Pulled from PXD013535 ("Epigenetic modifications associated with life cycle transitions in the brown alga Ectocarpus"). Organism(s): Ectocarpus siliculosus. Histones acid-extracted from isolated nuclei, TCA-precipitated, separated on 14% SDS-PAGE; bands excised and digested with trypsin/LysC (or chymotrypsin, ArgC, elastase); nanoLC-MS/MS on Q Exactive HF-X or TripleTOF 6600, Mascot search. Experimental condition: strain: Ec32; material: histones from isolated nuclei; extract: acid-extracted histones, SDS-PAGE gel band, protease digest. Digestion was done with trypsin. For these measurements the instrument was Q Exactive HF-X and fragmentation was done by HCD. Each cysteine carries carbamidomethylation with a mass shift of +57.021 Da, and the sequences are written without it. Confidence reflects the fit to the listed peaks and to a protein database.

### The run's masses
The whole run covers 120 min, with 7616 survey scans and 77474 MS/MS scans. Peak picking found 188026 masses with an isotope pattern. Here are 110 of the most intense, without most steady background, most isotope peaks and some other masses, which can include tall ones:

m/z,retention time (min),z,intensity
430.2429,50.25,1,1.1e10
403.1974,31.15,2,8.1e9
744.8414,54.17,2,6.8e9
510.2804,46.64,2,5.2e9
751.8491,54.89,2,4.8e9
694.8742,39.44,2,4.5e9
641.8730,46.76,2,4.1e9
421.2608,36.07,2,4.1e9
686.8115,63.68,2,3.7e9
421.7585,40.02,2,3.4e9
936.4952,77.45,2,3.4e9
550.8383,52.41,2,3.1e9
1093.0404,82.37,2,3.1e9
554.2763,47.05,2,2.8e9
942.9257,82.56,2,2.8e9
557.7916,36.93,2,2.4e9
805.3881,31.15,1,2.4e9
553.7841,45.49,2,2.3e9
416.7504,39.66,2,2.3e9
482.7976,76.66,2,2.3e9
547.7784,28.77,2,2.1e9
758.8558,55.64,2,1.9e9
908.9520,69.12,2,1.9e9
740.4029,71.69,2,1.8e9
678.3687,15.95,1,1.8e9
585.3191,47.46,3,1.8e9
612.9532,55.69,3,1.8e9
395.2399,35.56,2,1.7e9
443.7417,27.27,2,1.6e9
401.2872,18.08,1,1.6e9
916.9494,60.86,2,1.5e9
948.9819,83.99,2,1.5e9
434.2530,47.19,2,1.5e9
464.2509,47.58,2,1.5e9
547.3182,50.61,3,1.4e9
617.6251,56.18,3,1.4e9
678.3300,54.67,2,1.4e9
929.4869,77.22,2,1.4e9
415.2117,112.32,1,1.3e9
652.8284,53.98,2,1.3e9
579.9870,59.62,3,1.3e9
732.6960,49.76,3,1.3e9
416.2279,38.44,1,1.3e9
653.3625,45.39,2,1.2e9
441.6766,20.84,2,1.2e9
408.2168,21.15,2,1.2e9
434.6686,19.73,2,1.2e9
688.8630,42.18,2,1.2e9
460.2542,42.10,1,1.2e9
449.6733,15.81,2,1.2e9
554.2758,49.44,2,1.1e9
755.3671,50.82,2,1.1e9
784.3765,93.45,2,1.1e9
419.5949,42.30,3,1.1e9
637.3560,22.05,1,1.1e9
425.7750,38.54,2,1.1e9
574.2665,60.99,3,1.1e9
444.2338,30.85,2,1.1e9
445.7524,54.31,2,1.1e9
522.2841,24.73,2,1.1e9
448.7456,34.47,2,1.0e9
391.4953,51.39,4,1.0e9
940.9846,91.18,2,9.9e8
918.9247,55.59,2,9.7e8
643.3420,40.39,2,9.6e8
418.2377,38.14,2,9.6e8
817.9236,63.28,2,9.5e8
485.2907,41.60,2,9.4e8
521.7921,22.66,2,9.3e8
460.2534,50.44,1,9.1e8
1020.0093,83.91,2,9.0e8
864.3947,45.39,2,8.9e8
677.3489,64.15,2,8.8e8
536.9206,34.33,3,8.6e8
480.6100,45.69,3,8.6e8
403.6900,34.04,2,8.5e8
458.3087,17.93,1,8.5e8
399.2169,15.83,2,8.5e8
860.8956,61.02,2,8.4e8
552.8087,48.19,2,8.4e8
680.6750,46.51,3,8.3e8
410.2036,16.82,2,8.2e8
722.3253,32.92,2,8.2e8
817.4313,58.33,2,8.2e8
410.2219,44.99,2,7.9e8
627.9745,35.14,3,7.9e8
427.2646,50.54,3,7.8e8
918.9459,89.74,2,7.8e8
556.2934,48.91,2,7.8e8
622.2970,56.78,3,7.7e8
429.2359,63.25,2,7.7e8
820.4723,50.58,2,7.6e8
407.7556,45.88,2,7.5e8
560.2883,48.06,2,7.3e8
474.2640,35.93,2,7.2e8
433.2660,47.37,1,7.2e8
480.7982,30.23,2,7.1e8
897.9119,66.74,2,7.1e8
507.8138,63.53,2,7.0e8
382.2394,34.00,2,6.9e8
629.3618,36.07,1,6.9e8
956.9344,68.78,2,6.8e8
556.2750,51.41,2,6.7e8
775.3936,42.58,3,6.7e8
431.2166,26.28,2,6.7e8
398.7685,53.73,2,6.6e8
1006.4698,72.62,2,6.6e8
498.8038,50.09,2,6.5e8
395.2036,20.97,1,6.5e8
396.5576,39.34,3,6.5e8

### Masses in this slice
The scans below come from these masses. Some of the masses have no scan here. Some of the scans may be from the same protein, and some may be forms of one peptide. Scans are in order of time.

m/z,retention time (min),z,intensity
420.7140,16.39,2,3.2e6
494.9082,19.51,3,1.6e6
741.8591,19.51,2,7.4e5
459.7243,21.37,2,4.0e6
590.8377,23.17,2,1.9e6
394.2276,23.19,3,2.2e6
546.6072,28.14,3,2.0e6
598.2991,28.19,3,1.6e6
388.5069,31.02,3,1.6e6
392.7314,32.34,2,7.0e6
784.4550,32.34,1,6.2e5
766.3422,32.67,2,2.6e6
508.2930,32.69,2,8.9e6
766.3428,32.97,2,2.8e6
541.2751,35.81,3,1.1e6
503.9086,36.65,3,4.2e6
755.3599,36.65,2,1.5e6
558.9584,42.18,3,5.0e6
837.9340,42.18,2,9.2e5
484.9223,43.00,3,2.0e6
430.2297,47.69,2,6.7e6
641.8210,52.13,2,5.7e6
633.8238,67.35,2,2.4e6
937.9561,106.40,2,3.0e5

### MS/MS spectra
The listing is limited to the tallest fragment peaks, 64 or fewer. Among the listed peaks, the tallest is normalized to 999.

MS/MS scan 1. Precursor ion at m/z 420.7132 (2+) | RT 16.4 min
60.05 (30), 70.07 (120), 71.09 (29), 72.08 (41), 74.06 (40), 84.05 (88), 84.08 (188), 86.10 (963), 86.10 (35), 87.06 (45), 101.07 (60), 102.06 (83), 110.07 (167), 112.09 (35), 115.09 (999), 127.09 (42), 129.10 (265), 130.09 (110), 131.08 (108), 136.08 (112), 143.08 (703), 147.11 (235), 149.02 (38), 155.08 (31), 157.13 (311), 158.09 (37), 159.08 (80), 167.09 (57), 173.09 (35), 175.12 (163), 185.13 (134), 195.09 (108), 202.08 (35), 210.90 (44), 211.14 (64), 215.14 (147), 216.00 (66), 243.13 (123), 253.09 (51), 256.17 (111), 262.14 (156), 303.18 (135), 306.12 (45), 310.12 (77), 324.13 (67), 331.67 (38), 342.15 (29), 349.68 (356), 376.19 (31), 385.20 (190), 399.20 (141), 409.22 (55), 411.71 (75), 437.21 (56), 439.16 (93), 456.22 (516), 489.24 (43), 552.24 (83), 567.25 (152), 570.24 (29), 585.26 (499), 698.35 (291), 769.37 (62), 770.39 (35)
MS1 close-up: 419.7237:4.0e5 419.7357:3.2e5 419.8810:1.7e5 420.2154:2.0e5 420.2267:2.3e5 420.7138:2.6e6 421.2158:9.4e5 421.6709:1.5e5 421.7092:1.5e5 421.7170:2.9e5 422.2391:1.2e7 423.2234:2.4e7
Labelled peaks: 147.11 (y1), 262.14 (y2), 399.20 (y3), 456.22 (y4), 585.26 (y5), 698.35 (y6), 349.68 (y6^2), 385.20 (y7^2), 143.08 (b2), 256.17 (b3), 129.10 (y1-H2O), 130.09 (y1-NH3), 567.25 (y5-H2O), 376.19 (y7-H2O^2), 115.09 (a2), 411.71 (parent-H2O^2), 157.13 (int. AL-CO), 167.09 (int. GH-CO), 185.13 (int. AL), 195.09 (int. GH), 215.14 (int. LE-CO), 243.13 (int. LE), 253.09 (int. HD), 306.12 (int. EGH-H2O), 310.12 (int. GHD), 324.13 (int. EGH), 437.21 (int. LEGH), 439.16 (int. EGHD), 84.05 (imm(E-H2O)), 84.08 (imm(K-NH3)), 86.10 (imm(L/I)), 102.06 (imm(E)), 110.07 (imm(H))
Potential peptides:
1. AALEGHDK (near certain)

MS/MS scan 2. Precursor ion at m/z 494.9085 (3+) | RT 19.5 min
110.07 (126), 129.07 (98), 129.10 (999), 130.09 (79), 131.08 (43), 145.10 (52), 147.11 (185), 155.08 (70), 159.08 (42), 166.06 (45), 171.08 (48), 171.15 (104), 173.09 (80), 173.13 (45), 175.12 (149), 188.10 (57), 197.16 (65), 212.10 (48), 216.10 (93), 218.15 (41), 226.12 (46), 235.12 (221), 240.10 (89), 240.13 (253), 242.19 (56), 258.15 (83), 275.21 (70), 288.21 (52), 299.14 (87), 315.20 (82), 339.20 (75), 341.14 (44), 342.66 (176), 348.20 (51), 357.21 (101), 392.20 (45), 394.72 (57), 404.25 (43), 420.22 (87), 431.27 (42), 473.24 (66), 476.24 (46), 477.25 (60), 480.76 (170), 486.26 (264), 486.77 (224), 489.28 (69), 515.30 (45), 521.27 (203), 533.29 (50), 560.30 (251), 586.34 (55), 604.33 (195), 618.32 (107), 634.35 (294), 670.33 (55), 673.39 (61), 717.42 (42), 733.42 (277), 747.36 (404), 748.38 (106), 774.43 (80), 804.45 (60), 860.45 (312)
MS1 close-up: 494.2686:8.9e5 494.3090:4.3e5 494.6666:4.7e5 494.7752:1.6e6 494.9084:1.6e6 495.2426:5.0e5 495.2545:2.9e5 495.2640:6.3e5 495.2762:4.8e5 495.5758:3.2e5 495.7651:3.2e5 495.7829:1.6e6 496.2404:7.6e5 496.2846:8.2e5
Labelled peaks: 147.11 (y1), 275.21 (y2), 404.25 (y3), 533.29 (y4), 604.33 (y5), 717.42 (y6), 804.45 (y7), 129.10 (y1-H2O), 130.09 (y1-NH3), 258.15 (y4-H2O^2), 240.10 (b2-NH3), 341.14 (b3-NH3)
Potential peptides:
1. QQTSSM(+15.99)SLAEEKK (very likely)

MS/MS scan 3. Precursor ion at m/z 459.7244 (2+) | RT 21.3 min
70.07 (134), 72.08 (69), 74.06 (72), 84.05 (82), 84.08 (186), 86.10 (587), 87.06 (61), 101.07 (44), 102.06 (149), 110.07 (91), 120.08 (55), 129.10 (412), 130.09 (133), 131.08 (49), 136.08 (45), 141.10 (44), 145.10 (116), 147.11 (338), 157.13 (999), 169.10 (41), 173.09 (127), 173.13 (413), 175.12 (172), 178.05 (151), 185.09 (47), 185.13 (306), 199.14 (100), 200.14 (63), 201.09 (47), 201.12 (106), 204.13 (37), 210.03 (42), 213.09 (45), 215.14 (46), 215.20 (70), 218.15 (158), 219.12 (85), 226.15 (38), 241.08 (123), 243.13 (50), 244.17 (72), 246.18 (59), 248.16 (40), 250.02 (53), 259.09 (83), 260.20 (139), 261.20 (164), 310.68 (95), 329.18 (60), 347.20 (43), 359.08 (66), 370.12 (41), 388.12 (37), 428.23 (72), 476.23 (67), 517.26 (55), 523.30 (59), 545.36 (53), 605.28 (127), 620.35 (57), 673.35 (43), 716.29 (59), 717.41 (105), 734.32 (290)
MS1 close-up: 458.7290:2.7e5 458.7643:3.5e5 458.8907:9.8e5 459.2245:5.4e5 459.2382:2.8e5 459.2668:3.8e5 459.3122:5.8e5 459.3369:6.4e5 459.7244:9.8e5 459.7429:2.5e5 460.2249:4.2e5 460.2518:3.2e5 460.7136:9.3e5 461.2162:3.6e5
Labelled peaks: 147.11 (y1), 218.15 (y2), 347.20 (y3), 476.23 (y4), 605.28 (y5), 734.32 (y6), 185.13 (b2), 129.10 (y1-H2O), 130.09 (y1-NH3), 201.12 (y2-NH3), 329.18 (y3-H2O), 157.13 (a2), 173.09 (int. EA-CO), 201.09 (int. EA), 215.14 (int. LE-CO), 241.08 (int. EE-H2O), 243.13 (int. LE), 259.09 (int. EE), 84.05 (imm(E-H2O)), 84.08 (imm(K-NH3)), 86.10 (imm(L/I)), 102.06 (imm(E))
Potential peptides:
1. ALEEEEAK (near certain)

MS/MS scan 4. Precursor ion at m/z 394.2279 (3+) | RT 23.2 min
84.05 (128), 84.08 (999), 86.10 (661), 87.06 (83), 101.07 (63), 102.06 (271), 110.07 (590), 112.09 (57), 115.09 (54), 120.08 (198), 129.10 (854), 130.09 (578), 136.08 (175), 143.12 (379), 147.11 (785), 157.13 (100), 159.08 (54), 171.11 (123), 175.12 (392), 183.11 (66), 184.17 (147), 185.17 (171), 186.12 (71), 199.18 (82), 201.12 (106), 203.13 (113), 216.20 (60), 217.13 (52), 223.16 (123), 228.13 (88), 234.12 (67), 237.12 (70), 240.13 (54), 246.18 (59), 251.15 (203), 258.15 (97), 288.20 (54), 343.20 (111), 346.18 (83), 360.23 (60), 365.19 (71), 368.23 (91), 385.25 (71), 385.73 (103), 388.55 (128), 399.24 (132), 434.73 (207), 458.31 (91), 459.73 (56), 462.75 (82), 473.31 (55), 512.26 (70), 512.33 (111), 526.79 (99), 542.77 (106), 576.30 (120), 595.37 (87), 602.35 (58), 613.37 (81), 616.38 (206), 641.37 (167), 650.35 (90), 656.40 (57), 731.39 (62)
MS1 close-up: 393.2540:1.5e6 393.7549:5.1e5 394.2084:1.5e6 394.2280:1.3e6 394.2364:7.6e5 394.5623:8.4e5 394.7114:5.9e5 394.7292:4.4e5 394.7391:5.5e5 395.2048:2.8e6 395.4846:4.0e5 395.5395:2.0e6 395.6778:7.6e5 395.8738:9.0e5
Labelled peaks: 147.11 (y1), 246.18 (y2), 360.23 (y3), 473.31 (y4), 602.35 (y5), 731.39 (y6), 434.73 (y7^2), 526.79 (y9^2), 129.10 (y1-H2O), 130.09 (y1-NH3), 343.20 (y3-NH3), 183.11 (b2-NH3), 217.13 (b4-NH3^2), 346.18 (b6-NH3^2), 459.73 (b8-NH3^2), 388.55 (parent-NH3^3), 84.05 (imm(E-H2O)), 84.08 (imm(K-NH3)), 86.10 (imm(L/I)), 87.06 (imm(N)), 102.06 (imm(E)), 110.07 (imm(H))
Potential peptides:
1. KALHEEINVK (near certain)

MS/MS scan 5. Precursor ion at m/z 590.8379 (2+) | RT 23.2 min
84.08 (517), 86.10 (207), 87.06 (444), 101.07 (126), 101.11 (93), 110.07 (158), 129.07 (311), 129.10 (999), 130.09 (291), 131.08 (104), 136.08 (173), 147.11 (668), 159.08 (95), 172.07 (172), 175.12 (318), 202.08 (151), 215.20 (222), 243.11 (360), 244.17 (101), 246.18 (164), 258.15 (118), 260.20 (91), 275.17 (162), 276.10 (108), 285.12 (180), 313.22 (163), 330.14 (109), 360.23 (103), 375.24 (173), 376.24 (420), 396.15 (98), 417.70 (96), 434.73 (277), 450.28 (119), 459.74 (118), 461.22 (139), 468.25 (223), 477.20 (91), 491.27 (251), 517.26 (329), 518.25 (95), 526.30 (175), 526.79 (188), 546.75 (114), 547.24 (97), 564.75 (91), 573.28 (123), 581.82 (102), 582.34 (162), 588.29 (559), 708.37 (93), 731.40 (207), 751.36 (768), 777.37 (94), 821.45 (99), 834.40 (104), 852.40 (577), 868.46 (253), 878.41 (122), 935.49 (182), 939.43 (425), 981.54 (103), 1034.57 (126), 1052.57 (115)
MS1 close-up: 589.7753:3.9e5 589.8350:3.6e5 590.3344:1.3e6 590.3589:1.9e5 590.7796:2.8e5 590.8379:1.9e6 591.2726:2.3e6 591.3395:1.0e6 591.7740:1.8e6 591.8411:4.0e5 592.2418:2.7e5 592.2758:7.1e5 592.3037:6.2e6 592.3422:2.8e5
The same neutral mass as scan 4, in a different charge state and at about the same time. The peaks in common include scan 4's y1, y2, y3, y6, y7^2 and y9^2.
Labelled peaks: 147.11 (y1), 246.18 (y2), 360.23 (y3), 731.40 (y6), 868.46 (y7), 434.73 (y7^2), 981.54 (y8), 491.27 (y8^2), 1052.57 (y9), 526.79 (y9^2), 313.22 (b3), 450.28 (b4), 708.37 (b6), 821.45 (b7), 935.49 (b8), 468.25 (b8^2), 1034.57 (b9), 129.10 (y1-H2O), 130.09 (y1-NH3), 459.74 (b8-NH3^2), 101.11 (a1), 396.15 (int. HEE), 84.08 (imm(K-NH3)), 86.10 (imm(L/I)), 87.06 (imm(N)), 110.07 (imm(H))
Potential peptides:
1. KALHEEINVK (near certain)

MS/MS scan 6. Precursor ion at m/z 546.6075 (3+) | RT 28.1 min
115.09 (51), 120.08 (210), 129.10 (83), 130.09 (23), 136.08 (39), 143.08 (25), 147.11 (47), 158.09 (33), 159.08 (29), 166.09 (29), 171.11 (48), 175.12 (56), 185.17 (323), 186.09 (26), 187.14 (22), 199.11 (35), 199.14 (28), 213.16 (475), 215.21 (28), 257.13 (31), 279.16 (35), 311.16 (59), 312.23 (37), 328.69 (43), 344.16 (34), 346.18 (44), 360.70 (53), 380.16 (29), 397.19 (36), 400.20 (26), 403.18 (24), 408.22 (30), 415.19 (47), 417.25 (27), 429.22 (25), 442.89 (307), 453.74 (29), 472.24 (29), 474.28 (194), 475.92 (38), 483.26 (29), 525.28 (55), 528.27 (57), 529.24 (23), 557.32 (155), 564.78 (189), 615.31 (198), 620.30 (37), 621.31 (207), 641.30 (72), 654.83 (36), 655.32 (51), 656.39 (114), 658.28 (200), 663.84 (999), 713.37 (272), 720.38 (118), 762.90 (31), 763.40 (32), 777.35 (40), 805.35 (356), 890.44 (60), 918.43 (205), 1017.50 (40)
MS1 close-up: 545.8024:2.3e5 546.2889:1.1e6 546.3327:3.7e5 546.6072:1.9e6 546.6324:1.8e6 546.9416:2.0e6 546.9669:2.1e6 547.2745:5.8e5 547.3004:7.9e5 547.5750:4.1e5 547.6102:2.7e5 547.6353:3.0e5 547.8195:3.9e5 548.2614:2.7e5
Labelled peaks: 147.11 (y1), 474.28 (y5), 621.31 (y6), 311.16 (y6^2), 720.38 (y7), 360.70 (y7^2), 400.20 (b3), 529.24 (b4), 658.28 (b5), 805.35 (b6), 403.18 (b6^2), 918.43 (b7), 1017.50 (b8), 129.10 (y1-H2O), 130.09 (y1-NH3), 557.32 (y6-CH4SO), 279.16 (y6-CH4SO^2), 328.69 (y7-CH4SO^2), 777.35 (a6), 890.44 (a7), 525.28 (parent-CH4SO^3), 120.08 (imm(F))
Potential peptides:
1. RQDEEFIVM(+15.99)GGGRK (near certain)

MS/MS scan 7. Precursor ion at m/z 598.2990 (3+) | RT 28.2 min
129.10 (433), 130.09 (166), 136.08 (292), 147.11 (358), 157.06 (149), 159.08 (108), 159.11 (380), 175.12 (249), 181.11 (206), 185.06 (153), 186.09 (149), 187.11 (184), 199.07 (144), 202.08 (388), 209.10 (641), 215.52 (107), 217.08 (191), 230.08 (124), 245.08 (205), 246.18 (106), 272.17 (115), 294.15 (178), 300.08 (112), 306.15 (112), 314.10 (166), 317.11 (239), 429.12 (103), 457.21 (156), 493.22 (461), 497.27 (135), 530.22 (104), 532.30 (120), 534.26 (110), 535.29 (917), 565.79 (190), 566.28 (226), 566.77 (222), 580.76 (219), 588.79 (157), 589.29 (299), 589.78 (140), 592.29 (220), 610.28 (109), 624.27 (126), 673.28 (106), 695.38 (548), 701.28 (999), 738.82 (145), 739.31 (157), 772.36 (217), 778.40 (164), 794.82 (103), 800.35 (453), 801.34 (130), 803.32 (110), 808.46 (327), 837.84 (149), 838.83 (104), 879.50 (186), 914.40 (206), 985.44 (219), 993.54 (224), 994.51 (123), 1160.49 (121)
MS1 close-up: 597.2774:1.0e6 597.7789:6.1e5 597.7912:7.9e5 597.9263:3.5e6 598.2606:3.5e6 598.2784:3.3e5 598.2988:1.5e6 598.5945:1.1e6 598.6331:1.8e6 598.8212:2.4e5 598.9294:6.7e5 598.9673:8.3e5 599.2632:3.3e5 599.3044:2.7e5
Labelled peaks: 147.11 (y1), 532.30 (y4), 695.38 (y5), 808.46 (y6), 879.50 (y7), 993.54 (y8), 497.27 (y8^2), 530.22 (b4), 701.28 (b7), 800.35 (b8), 914.40 (b9), 985.44 (b10), 493.22 (b10^2), 129.10 (y1-H2O), 130.09 (y1-NH3), 772.36 (a8), 592.29 (parent-H2O^3), 534.26 (int. LYEQ), 136.08 (imm(Y))
Potential peptides:
1. RDEEGGGVNALYEQKK (near certain)

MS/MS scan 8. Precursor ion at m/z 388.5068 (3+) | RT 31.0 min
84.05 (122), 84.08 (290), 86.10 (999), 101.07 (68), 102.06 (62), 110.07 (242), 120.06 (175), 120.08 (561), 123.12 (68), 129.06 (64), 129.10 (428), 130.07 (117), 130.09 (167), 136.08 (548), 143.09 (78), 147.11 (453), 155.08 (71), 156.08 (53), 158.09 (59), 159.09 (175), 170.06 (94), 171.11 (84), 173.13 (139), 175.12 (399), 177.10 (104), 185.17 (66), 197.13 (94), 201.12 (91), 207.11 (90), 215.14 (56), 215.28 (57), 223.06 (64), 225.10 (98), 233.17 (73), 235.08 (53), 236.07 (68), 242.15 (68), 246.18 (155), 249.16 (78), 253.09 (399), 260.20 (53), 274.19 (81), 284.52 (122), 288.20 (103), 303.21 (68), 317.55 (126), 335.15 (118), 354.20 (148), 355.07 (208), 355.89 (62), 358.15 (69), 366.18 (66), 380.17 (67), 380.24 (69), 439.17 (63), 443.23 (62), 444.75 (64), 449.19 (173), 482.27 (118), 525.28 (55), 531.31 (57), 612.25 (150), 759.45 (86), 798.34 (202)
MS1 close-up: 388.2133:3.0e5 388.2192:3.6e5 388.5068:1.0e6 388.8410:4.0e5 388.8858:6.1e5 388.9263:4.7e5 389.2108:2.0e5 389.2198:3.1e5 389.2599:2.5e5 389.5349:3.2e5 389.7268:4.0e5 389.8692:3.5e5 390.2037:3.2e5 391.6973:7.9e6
Labelled peaks: 175.12 (y1), 335.15 (y2), 449.19 (y3), 225.10 (y3^2), 612.25 (y4), 798.34 (y5), 366.18 (b3), 158.09 (y1-NH3), 201.12 (a2), 439.17 (int. DHW), 86.10 (imm(L/I)), 110.07 (imm(H)), 136.08 (imm(Y)), 159.09 (imm(W))
Potential peptides:
1. LDHWYNCR (near certain)

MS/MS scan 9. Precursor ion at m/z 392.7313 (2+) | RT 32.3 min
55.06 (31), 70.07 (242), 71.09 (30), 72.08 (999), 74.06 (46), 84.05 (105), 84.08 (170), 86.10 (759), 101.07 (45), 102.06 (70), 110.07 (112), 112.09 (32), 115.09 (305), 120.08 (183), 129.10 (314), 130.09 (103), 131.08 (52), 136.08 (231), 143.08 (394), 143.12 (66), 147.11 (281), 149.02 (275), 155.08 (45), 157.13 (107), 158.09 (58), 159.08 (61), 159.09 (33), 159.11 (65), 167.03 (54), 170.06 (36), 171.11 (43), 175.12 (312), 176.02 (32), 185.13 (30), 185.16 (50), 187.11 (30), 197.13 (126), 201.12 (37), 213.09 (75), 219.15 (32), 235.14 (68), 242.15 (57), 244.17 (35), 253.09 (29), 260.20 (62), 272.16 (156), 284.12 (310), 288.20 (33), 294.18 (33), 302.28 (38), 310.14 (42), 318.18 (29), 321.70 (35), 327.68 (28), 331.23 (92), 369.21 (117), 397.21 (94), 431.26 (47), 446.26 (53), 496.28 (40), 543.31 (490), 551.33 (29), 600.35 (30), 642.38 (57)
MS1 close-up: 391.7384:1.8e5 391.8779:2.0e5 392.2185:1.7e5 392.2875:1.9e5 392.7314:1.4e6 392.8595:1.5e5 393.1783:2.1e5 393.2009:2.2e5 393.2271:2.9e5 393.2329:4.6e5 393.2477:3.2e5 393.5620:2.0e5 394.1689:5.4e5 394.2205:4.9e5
Labelled peaks: 147.11 (y1), 260.20 (y2), 331.23 (y3), 446.26 (y4), 543.31 (y5), 272.16 (y5^2), 642.38 (y6), 321.70 (y6^2), 143.08 (b2), 242.15 (b3), 129.10 (y1-H2O), 130.09 (y1-NH3), 115.09 (a2), 143.12 (int. AV-CO), 157.13 (int. AI-CO), 171.11 (int. AV), 185.13 (int. AI), 197.13 (int. VP), 213.09 (int. PD), 284.12 (int. PDA), 397.21 (int. PDAI), 70.07 (imm(P)), 72.08 (imm(V)), 84.08 (imm(K-NH3)), 86.10 (imm(L/I))
Potential peptides:
1. AAVPDAIK (near certain)

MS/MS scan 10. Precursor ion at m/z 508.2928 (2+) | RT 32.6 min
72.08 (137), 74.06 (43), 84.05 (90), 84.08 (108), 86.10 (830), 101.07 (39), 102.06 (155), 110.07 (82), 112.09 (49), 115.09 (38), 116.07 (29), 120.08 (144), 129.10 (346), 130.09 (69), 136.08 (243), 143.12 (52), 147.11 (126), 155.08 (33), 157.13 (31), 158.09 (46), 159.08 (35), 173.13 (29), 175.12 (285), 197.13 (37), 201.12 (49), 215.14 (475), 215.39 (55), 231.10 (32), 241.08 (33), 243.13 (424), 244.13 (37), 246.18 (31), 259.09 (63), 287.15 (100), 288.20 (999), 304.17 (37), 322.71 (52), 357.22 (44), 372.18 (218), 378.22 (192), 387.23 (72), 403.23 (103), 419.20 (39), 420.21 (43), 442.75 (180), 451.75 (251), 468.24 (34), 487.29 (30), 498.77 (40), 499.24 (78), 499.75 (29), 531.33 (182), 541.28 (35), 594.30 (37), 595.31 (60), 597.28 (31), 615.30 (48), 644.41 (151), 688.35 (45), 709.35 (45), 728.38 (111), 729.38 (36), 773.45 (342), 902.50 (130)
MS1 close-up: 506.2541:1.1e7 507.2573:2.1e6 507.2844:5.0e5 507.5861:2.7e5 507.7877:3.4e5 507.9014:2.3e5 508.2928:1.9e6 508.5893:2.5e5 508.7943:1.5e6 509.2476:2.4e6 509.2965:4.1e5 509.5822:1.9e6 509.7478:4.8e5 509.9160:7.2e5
Labelled peaks: 175.12 (y1), 288.20 (y2), 403.23 (y3), 531.33 (y4), 644.41 (y5), 322.71 (y5^2), 773.45 (y6), 387.23 (y6^2), 902.50 (y7), 451.75 (y7^2), 243.13 (b2), 372.18 (b3), 728.38 (b6), 158.09 (y1-NH3), 378.22 (y6-H2O^2), 442.75 (y7-H2O^2), 215.14 (a2), 231.10 (int. EE-CO), 241.08 (int. EE-H2O), 259.09 (int. EE), 357.22 (int. IKD), 84.05 (imm(E-H2O)), 84.08 (imm(K-NH3)), 86.10 (imm(L/I)), 102.06 (imm(E)), 112.09 (imm(R-NH3))
Potential peptides:
1. IEEIKDLR (near certain)

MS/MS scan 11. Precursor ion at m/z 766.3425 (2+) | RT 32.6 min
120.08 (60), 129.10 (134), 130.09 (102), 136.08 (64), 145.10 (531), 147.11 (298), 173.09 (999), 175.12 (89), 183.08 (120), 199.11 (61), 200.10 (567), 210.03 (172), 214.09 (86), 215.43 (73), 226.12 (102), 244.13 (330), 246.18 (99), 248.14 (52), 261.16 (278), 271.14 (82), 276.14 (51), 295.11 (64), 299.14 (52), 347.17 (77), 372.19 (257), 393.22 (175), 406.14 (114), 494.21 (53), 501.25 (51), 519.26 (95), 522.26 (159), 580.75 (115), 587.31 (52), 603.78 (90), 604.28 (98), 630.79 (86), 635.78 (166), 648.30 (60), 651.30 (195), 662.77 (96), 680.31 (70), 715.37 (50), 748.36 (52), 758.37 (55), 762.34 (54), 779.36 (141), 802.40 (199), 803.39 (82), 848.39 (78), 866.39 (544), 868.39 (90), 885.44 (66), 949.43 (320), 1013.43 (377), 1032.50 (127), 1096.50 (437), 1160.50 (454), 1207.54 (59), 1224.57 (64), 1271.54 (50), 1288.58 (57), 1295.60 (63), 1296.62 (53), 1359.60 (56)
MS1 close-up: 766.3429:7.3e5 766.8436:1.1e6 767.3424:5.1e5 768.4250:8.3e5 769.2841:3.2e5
Labelled peaks: 147.11 (y1), 246.18 (y2), 393.22 (y3), 522.26 (y4), 651.30 (y5), 779.36 (y6), 866.39 (y7), 1013.43 (y8), 1160.50 (y9), 580.75 (y9^2), 1359.60 (y11), 173.09 (b2), 244.13 (b3), 372.19 (b4), 519.26 (b5), 129.10 (y1-H2O), 130.09 (y1-NH3), 587.31 (y5-CH4SO), 715.37 (y6-CH4SO), 802.40 (y7-CH4SO), 848.39 (y7-H2O), 949.43 (y8-CH4SO), 1096.50 (y9-CH4SO), 1271.54 (y10-NH3), 635.78 (y10-H2O^2), 1295.60 (y11-CH4SO), 226.12 (b3-H2O), 501.25 (b5-H2O), 145.10 (a2), 200.10 (int. AQ), 248.14 (int. QF-CO), 271.14 (int. AAQ), 276.14 (int. QF), 295.11 (int. FM(+15.99)), 347.17 (int. AQF), 494.21 (int. AQFM(+15.99)), 120.08 (imm(F))
Potential peptides:
1. TAAQFM(+15.99)SQEEM(+15.99)VK (near certain)

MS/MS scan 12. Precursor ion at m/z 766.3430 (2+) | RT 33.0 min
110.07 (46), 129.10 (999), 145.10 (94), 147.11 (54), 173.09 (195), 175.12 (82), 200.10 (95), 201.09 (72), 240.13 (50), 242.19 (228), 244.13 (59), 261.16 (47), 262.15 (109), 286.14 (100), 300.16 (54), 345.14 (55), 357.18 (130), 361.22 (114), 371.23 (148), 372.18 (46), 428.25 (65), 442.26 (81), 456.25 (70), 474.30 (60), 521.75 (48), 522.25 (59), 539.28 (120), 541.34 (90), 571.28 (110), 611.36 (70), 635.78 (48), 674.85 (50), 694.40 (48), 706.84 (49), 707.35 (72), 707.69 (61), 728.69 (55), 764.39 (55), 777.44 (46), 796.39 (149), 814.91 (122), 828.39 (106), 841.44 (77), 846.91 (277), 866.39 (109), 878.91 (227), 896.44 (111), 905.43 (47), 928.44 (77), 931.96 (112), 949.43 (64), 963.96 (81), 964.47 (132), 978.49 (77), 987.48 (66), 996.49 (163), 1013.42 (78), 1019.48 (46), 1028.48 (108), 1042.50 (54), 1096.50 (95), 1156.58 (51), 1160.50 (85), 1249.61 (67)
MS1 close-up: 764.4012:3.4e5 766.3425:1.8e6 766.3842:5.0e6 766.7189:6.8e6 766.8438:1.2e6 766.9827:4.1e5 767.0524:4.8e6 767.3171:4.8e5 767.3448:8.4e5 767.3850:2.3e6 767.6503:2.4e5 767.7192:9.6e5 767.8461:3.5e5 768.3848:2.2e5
Same precursor as scan 11 and at about the same time. The peaks in common include that scan's b2, b3, b4, y1, y4, y7, y8 and y9.
Labelled peaks: 147.11 (y1), 522.25 (y4), 866.39 (y7), 1013.42 (y8), 1160.50 (y9), 173.09 (b2), 244.13 (b3), 372.18 (b4), 129.10 (y1-H2O), 949.43 (y8-CH4SO), 1096.50 (y9-CH4SO), 635.78 (y10-H2O^2), 145.10 (a2)
Potential peptides:
1. TAAQFM(+15.99)SQEEM(+15.99)VK (very likely)
Looks chimeric with: LKEAVTGGEVGDVHM(+15.99)M(+15.99)HIVSR/3 at m/z 766.38, with 175.12 (y1), 242.19 (b2), 262.15 (y2), 361.22 (y3), 371.23 (b3), 442.26 (b4), 474.30 (y4), 541.34 (b5), 611.36 (y5), 1042.50 (y8), 1156.58 (b12)

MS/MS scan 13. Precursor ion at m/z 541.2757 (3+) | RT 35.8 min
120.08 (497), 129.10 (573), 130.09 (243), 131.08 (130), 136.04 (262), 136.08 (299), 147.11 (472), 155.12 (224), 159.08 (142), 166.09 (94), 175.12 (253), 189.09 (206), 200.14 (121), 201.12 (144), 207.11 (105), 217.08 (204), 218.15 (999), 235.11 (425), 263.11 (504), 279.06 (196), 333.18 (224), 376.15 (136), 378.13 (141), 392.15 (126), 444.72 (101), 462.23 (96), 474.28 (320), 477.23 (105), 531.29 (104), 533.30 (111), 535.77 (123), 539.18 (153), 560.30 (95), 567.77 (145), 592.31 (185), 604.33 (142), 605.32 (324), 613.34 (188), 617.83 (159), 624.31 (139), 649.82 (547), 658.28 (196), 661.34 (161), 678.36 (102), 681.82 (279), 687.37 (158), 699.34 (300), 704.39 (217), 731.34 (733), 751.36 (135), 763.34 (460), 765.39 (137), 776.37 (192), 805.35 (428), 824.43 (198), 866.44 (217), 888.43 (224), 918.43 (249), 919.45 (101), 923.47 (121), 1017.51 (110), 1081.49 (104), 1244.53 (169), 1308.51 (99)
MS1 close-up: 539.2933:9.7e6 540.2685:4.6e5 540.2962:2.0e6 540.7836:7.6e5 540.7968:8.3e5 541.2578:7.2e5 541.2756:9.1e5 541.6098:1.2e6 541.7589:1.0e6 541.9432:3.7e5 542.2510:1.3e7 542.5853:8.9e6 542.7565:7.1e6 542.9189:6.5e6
Relative to scan 6, the neutral mass is about 16.00 Da lighter. Shared peaks include scan 6's b5, b6, b7, b8, y1 and y5. Shifted by that mass: scan 6's y6 to 605.32, y7 to 704.39.
Labelled peaks: 147.11 (y1), 474.28 (y5), 605.32 (y6), 704.39 (y7), 658.28 (b5), 805.35 (b6), 918.43 (b7), 1017.51 (b8), 129.10 (y1-H2O), 130.09 (y1-NH3), 120.08 (imm(F))
Potential peptides:
1. RQDEEFIVMGGGRK (very likely)

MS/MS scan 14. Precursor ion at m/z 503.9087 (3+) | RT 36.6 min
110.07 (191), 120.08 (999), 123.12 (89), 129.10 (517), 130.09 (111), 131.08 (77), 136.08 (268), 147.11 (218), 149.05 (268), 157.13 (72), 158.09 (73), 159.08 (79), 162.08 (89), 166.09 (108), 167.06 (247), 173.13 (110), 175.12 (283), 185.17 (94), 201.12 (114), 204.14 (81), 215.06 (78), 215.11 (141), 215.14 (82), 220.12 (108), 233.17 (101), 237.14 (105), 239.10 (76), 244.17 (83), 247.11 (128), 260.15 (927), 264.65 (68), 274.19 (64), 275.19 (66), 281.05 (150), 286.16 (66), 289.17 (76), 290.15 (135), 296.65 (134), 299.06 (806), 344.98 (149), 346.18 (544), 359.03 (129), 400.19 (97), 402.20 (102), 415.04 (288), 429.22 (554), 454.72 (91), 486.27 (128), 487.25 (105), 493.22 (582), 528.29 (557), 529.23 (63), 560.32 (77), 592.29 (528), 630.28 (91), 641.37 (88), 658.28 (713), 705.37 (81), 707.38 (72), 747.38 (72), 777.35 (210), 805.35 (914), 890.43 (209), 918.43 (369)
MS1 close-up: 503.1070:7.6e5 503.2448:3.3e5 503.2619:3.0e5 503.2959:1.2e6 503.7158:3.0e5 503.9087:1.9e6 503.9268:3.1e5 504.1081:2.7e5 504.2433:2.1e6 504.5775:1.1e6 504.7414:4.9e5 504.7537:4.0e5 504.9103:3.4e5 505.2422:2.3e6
Against scan 6, the neutral mass is about 128.10 Da lighter. Recurring here: that scan's b3, b5, b6 and b7. Shifted by that mass, divided by the ion's charge: that scan's y5 to 346.18 (y4 here), y6 to 493.22 (y5 here), y6^2 to 247.11 (y5^2 here), y7 to 592.29 (y6 here), y7^2 to 296.65 (y6^2 here).
Labelled peaks: 175.12 (y1), 346.18 (y4), 493.22 (y5), 247.11 (y5^2), 592.29 (y6), 296.65 (y6^2), 705.37 (y7), 400.19 (b3), 658.28 (b5), 805.35 (b6), 918.43 (b7), 158.09 (y1-NH3), 215.11 (y2-NH3), 429.22 (y5-CH4SO), 528.29 (y6-CH4SO), 264.65 (y6-CH4SO^2), 641.37 (y7-CH4SO), 630.28 (a5), 777.35 (a6), 890.43 (a7), 120.08 (imm(F))
Potential peptides:
1. RQDEEFIVM(+15.99)GGGR (near certain)

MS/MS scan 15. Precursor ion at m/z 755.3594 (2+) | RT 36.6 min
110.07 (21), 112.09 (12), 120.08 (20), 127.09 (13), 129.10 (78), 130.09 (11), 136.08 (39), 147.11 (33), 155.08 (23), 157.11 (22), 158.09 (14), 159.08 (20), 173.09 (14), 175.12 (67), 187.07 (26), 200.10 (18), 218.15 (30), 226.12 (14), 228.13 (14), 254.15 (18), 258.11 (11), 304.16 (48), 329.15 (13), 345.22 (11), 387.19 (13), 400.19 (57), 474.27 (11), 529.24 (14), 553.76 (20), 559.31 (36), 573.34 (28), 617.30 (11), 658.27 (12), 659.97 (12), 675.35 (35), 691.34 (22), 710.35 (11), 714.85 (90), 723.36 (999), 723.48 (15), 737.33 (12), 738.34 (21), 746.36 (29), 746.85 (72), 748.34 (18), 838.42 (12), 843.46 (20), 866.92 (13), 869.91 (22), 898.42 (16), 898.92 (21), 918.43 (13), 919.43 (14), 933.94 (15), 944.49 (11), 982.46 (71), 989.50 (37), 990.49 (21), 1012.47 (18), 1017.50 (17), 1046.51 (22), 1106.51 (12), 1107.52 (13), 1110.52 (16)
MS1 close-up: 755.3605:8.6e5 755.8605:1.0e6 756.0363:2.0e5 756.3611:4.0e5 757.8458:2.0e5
The same neutral mass as scan 14, at another charge and at about the same time. Shared peaks include scan 14's b3, b5, b7 and y1.
Labelled peaks: 175.12 (y1), 1110.52 (y10), 400.19 (b3), 529.24 (b4), 658.27 (b5), 918.43 (b7), 1017.50 (b8), 157.11 (y1-H2O), 158.09 (y1-NH3), 989.50 (a8), 723.36 (parent-CH4SO^2), 746.85 (parent-NH3^2), 112.09 (imm(R-NH3)), 120.08 (imm(F)), 919.43 (b7+i)
Potential peptides:
1. RQDEEFIVM(+15.99)GGGR (very likely)

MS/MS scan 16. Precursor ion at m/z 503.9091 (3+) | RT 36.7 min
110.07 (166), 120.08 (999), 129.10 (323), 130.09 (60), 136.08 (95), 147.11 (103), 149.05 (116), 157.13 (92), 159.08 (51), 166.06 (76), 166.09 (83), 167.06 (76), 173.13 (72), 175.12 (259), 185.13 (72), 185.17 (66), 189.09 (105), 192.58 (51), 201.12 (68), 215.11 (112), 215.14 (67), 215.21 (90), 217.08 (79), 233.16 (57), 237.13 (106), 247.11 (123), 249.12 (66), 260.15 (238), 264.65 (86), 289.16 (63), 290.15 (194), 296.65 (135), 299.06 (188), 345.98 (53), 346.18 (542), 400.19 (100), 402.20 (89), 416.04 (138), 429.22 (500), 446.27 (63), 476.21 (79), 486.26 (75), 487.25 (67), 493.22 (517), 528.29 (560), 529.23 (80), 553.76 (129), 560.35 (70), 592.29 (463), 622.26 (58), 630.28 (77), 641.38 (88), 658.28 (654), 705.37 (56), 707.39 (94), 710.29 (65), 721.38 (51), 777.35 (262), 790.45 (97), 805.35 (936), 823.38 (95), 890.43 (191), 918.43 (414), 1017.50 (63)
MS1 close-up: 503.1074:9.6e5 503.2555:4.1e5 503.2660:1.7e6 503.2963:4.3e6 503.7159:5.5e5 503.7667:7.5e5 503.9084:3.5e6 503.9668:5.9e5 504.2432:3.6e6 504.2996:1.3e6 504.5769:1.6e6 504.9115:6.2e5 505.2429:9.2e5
Same precursor as scan 14 and at about the same time. Shared peaks include that scan's b7, y1, y4, y5, y5^2, y6, y6^2 and y7.
Labelled peaks: 175.12 (y1), 289.16 (y3), 346.18 (y4), 493.22 (y5), 247.11 (y5^2), 592.29 (y6), 296.65 (y6^2), 705.37 (y7), 400.19 (b3), 529.23 (b4), 658.28 (b5), 805.35 (b6), 918.43 (b7), 1017.50 (b8), 215.11 (y2-NH3), 429.22 (y5-CH4SO), 528.29 (y6-CH4SO), 264.65 (y6-CH4SO^2), 641.38 (y7-CH4SO), 630.28 (a5), 777.35 (a6), 890.43 (a7), 120.08 (imm(F))
Potential peptides:
1. RQDEEFIVM(+15.99)GGGR (near certain)

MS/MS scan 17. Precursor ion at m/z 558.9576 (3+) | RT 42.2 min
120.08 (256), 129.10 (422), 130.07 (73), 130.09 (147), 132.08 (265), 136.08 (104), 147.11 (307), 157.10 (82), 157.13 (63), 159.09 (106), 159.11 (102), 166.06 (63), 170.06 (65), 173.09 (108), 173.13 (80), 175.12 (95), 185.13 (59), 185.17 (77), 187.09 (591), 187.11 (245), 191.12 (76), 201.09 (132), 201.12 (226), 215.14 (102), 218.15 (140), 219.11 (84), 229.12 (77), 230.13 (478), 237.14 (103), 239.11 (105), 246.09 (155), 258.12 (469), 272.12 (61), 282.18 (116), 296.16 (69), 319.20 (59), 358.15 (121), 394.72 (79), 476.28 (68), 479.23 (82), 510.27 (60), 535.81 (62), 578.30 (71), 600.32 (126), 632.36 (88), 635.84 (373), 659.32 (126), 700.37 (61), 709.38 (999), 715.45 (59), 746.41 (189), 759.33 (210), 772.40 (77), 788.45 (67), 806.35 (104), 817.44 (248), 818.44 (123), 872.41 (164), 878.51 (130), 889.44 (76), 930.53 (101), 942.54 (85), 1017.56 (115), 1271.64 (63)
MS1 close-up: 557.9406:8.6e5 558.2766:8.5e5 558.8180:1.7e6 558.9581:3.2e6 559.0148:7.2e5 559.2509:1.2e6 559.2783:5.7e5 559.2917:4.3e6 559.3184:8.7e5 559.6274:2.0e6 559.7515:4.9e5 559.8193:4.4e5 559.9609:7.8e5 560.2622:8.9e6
Labelled peaks: 147.11 (y1), 218.15 (y2), 319.20 (y3), 942.54 (y9), 535.81 (y10^2), 600.32 (y11^2), 635.84 (y12^2), 709.38 (y13^2), 258.12 (b2), 129.10 (y1-H2O), 130.09 (y1-NH3), 201.12 (y2-NH3), 700.37 (y13-H2O^2), 230.13 (a2), 173.09 (int. TA), 191.12 (int. FA-CO), 201.09 (int. AE), 219.11 (int. FA), 120.08 (imm(F)), 159.09 (imm(W))
Potential peptides:
1. AWFAEQPRPTATTAK (near certain)

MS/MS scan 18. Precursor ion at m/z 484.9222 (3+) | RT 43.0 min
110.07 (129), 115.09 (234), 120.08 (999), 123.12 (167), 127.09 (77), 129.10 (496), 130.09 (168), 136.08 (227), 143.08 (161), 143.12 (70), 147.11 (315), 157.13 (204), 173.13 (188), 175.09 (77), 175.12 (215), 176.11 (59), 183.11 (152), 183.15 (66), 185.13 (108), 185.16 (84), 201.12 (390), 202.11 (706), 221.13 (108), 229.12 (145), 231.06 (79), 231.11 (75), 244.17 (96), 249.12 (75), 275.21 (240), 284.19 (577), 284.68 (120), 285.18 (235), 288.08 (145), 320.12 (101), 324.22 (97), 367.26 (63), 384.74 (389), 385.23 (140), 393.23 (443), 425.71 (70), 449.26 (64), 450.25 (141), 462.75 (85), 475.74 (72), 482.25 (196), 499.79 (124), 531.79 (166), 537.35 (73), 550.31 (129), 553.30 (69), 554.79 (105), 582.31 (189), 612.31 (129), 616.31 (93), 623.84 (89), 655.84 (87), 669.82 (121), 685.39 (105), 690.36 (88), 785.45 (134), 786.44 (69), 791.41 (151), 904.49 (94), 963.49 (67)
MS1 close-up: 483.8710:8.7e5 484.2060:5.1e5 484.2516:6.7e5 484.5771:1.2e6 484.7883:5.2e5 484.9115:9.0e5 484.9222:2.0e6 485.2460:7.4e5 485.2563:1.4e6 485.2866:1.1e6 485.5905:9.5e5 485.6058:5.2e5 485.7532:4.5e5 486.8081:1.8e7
Labelled peaks: 175.12 (y1), 425.71 (y7^2), 963.49 (y8), 482.25 (y8^2), 531.79 (y9^2), 582.31 (y10^2), 655.84 (y11^2), 143.08 (b2), 450.25 (y8-CH4SO^2), 499.79 (y9-CH4SO^2), 550.31 (y10-CH4SO^2), 623.84 (y11-CH4SO^2), 115.09 (a2), 120.08 (imm(F))
Potential peptides:
1. AAFTVLEEM(+15.99)GAK(+14.02)R (long shot)
2. AAFTVLEE(+14.02)M(+15.99)GAKR (long shot)
3. AAFTVLE(+14.02)EM(+15.99)GAKR (long shot)
Localization is not certain.

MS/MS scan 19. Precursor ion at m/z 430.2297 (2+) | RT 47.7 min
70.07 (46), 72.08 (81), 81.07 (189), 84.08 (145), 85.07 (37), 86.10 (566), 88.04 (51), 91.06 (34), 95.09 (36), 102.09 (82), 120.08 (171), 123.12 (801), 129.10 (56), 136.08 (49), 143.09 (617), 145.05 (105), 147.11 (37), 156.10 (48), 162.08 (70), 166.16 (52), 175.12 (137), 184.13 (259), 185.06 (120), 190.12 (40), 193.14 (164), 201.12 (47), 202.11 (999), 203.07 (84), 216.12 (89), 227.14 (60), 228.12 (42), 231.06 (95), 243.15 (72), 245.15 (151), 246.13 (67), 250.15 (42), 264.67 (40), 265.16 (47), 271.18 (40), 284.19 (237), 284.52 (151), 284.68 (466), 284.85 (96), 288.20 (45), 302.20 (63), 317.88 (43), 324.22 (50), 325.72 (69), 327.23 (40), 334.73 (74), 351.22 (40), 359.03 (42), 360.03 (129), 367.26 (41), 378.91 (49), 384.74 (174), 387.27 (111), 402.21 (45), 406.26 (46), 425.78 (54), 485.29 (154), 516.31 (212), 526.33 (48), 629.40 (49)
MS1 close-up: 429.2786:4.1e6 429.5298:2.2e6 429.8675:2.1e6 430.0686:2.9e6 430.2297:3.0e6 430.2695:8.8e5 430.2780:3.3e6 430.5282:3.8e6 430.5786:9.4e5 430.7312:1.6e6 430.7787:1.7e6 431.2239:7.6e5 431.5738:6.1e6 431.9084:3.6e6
Labelled peaks: 175.12 (y1), 288.20 (y2), 387.27 (y3), 516.31 (y4), 629.40 (y5), 231.06 (b2), 271.18 (y2-NH3), 88.04 (a1), 203.07 (a2), 72.08 (imm(V)), 86.10 (imm(L/I))
Potential peptides:
1. DDIEVLR (near certain)

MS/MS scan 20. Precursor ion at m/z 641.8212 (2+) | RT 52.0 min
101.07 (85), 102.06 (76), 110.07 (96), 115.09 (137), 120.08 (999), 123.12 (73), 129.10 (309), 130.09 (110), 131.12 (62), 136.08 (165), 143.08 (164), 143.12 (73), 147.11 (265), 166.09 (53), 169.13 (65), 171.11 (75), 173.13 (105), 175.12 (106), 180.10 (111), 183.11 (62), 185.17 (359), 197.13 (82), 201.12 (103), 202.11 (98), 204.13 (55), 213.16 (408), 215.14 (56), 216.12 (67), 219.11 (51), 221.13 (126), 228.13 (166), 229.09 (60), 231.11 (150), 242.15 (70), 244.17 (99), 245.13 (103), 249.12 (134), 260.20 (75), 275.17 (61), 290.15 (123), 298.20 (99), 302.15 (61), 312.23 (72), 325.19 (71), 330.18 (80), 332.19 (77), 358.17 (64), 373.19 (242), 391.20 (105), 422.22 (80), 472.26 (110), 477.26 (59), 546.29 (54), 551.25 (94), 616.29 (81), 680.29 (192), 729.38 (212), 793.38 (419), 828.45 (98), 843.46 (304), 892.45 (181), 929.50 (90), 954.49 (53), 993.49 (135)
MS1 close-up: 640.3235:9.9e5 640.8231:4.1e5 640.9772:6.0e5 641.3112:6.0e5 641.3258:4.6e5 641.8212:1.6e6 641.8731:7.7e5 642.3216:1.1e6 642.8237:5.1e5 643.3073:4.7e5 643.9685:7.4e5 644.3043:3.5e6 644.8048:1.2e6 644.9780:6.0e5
Labelled peaks: 147.11 (y1), 275.17 (y3), 551.25 (y5), 680.29 (y6), 793.38 (y7), 892.45 (y8), 993.49 (y9), 143.08 (b2), 290.15 (b3), 391.20 (b4), 129.10 (y1-H2O), 130.09 (y1-NH3), 201.12 (y2-NH3), 616.29 (y6-CH4SO), 729.38 (y7-CH4SO), 828.45 (y8-CH4SO), 929.50 (y9-CH4SO), 373.19 (b4-H2O), 472.26 (b5-H2O), 115.09 (a2), 102.06 (imm(E)), 120.08 (imm(F))
Potential peptides:
1. AAFTVLEEM(+15.99)GAK (near certain)

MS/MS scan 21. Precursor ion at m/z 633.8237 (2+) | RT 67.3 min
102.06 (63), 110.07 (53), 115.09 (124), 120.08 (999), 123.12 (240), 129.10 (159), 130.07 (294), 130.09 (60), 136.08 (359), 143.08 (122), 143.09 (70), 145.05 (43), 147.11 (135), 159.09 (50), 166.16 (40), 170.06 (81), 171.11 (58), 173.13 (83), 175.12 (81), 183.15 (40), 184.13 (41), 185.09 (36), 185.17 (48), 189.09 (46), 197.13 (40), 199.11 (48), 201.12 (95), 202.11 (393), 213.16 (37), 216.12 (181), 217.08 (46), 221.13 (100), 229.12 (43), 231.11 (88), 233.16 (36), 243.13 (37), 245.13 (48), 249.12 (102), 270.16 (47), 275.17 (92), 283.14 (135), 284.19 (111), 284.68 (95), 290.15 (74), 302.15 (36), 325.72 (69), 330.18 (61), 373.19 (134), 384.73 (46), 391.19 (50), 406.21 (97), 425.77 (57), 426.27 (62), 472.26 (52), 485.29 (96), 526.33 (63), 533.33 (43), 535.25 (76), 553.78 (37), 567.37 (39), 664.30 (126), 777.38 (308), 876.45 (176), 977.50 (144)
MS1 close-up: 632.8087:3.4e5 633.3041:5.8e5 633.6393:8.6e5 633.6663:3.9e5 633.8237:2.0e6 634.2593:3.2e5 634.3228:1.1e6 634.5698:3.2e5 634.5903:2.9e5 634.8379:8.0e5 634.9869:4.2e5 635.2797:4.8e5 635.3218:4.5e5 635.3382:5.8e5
Against scan 20, the neutral mass is about 15.99 Da lighter. Shared peaks include that scan's b2, b3, y1 and y3. Moved by the same mass: scan 20's y5 to 535.25, y6 to 664.30, y7 to 777.38, y8 to 876.45, y9 to 977.50.
Labelled peaks: 147.11 (y1), 275.17 (y3), 406.21 (y4), 535.25 (y5), 664.30 (y6), 777.38 (y7), 876.45 (y8), 977.50 (y9), 143.08 (b2), 290.15 (b3), 129.10 (y1-H2O), 130.09 (y1-NH3), 201.12 (y2-NH3), 553.78 (y10-H2O^2), 373.19 (b4-H2O), 472.26 (b5-H2O), 115.09 (a2), 185.17 (int. VL-CO), 213.16 (int. VL), 221.13 (int. FT-CO), 231.11 (int. FT-H2O), 243.13 (int. LE), 249.12 (int. FT), 102.06 (imm(E)), 120.08 (imm(F))
Potential peptides:
1. AAFTVLEEMGAK (near certain)

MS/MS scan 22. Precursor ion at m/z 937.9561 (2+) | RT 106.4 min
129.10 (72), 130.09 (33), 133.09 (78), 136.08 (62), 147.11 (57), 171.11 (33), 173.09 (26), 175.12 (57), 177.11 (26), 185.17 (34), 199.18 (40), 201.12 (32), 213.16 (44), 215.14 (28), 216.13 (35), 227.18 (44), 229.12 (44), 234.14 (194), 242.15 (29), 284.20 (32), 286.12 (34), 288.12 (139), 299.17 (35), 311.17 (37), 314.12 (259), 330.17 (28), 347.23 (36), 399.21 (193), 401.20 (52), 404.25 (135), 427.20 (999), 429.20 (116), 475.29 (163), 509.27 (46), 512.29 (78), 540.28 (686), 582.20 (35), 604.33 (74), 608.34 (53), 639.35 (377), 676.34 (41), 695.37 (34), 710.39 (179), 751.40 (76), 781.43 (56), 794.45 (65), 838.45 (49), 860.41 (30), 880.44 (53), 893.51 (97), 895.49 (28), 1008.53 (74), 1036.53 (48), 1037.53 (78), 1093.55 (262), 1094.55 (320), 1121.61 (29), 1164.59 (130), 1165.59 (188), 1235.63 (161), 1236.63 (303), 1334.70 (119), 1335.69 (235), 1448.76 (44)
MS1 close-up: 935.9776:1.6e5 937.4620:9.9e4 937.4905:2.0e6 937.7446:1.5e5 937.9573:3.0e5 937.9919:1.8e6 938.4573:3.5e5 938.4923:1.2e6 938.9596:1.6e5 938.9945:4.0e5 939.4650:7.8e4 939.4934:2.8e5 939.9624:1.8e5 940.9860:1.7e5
Labelled peaks: no assignments
Potential peptides: not identified

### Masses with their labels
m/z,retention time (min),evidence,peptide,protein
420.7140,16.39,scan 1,AALEGHDK,Uncharacterized protein (D8LQP1)
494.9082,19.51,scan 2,QQTSSM(+15.99)SLAEEKK,Uncharacterized protein (D8LQP1)
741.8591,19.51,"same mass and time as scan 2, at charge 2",QQTSSM(+15.99)SLAEEKK,Uncharacterized protein (D8LQP1)
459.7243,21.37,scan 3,ALEEEEAK,Uncharacterized protein (D8LQP1)
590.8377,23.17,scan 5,KALHEEINVK,Uncharacterized protein (D8LQP1)
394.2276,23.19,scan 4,KALHEEINVK,Uncharacterized protein (D8LQP1)
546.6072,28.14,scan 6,RQDEEFIVM(+15.99)GGGRK,Uncharacterized protein (D8LQP1)
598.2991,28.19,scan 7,RDEEGGGVNALYEQKK,Uncharacterized protein (D8LQP1)
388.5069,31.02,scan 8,LDHWYNCR,Uncharacterized protein (D8LQP1)
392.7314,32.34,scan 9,AAVPDAIK,Uncharacterized protein (D8LQP1)
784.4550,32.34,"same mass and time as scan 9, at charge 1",AAVPDAIK,Uncharacterized protein (D8LQP1)
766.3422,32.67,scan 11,TAAQFM(+15.99)SQEEM(+15.99)VK,Uncharacterized protein (D8LQP1)
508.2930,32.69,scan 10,IEEIKDLR,Uncharacterized protein (D8LQP1)
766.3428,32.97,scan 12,TAAQFM(+15.99)SQEEM(+15.99)VK,Uncharacterized protein (D8LQP1)
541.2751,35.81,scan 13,RQDEEFIVMGGGRK,Uncharacterized protein (D8LQP1)
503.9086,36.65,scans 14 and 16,RQDEEFIVM(+15.99)GGGR,Uncharacterized protein (D8LQP1)
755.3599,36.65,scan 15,RQDEEFIVM(+15.99)GGGR,Uncharacterized protein (D8LQP1)
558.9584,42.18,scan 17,AWFAEQPRPTATTAK,Uncharacterized protein (D8LQP1)
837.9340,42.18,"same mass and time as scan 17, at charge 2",AWFAEQPRPTATTAK,Uncharacterized protein (D8LQP1)
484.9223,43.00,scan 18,AAFTVLEEM(+15.99)GAK(+14.02)R (only a guess),"Uncharacterized protein (D8LQP1), if the peptide is right"
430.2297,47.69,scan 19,DDIEVLR,Uncharacterized protein (D8LQP1)
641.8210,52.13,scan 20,AAFTVLEEM(+15.99)GAK,Uncharacterized protein (D8LQP1)
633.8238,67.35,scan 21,AAFTVLEEMGAK,Uncharacterized protein (D8LQP1)
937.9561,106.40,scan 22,not assigned,-

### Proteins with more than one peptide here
- Scans 1, 2, 3, 4, 5, 6, 7, 8, 9, 10, 11, 12, 13, 14, 15, 16, 17, 19, 20 and 21: 14 peptides of Uncharacterized protein (Esi_0006_0221, D8LQP1). These scans cover residues 37-43, 93-100, 128-140, 154-166, 195-239, 246-253, 281-288, 344-357, 399-406 and 413-427 of its 617 residues. Scan 18 may belong here too.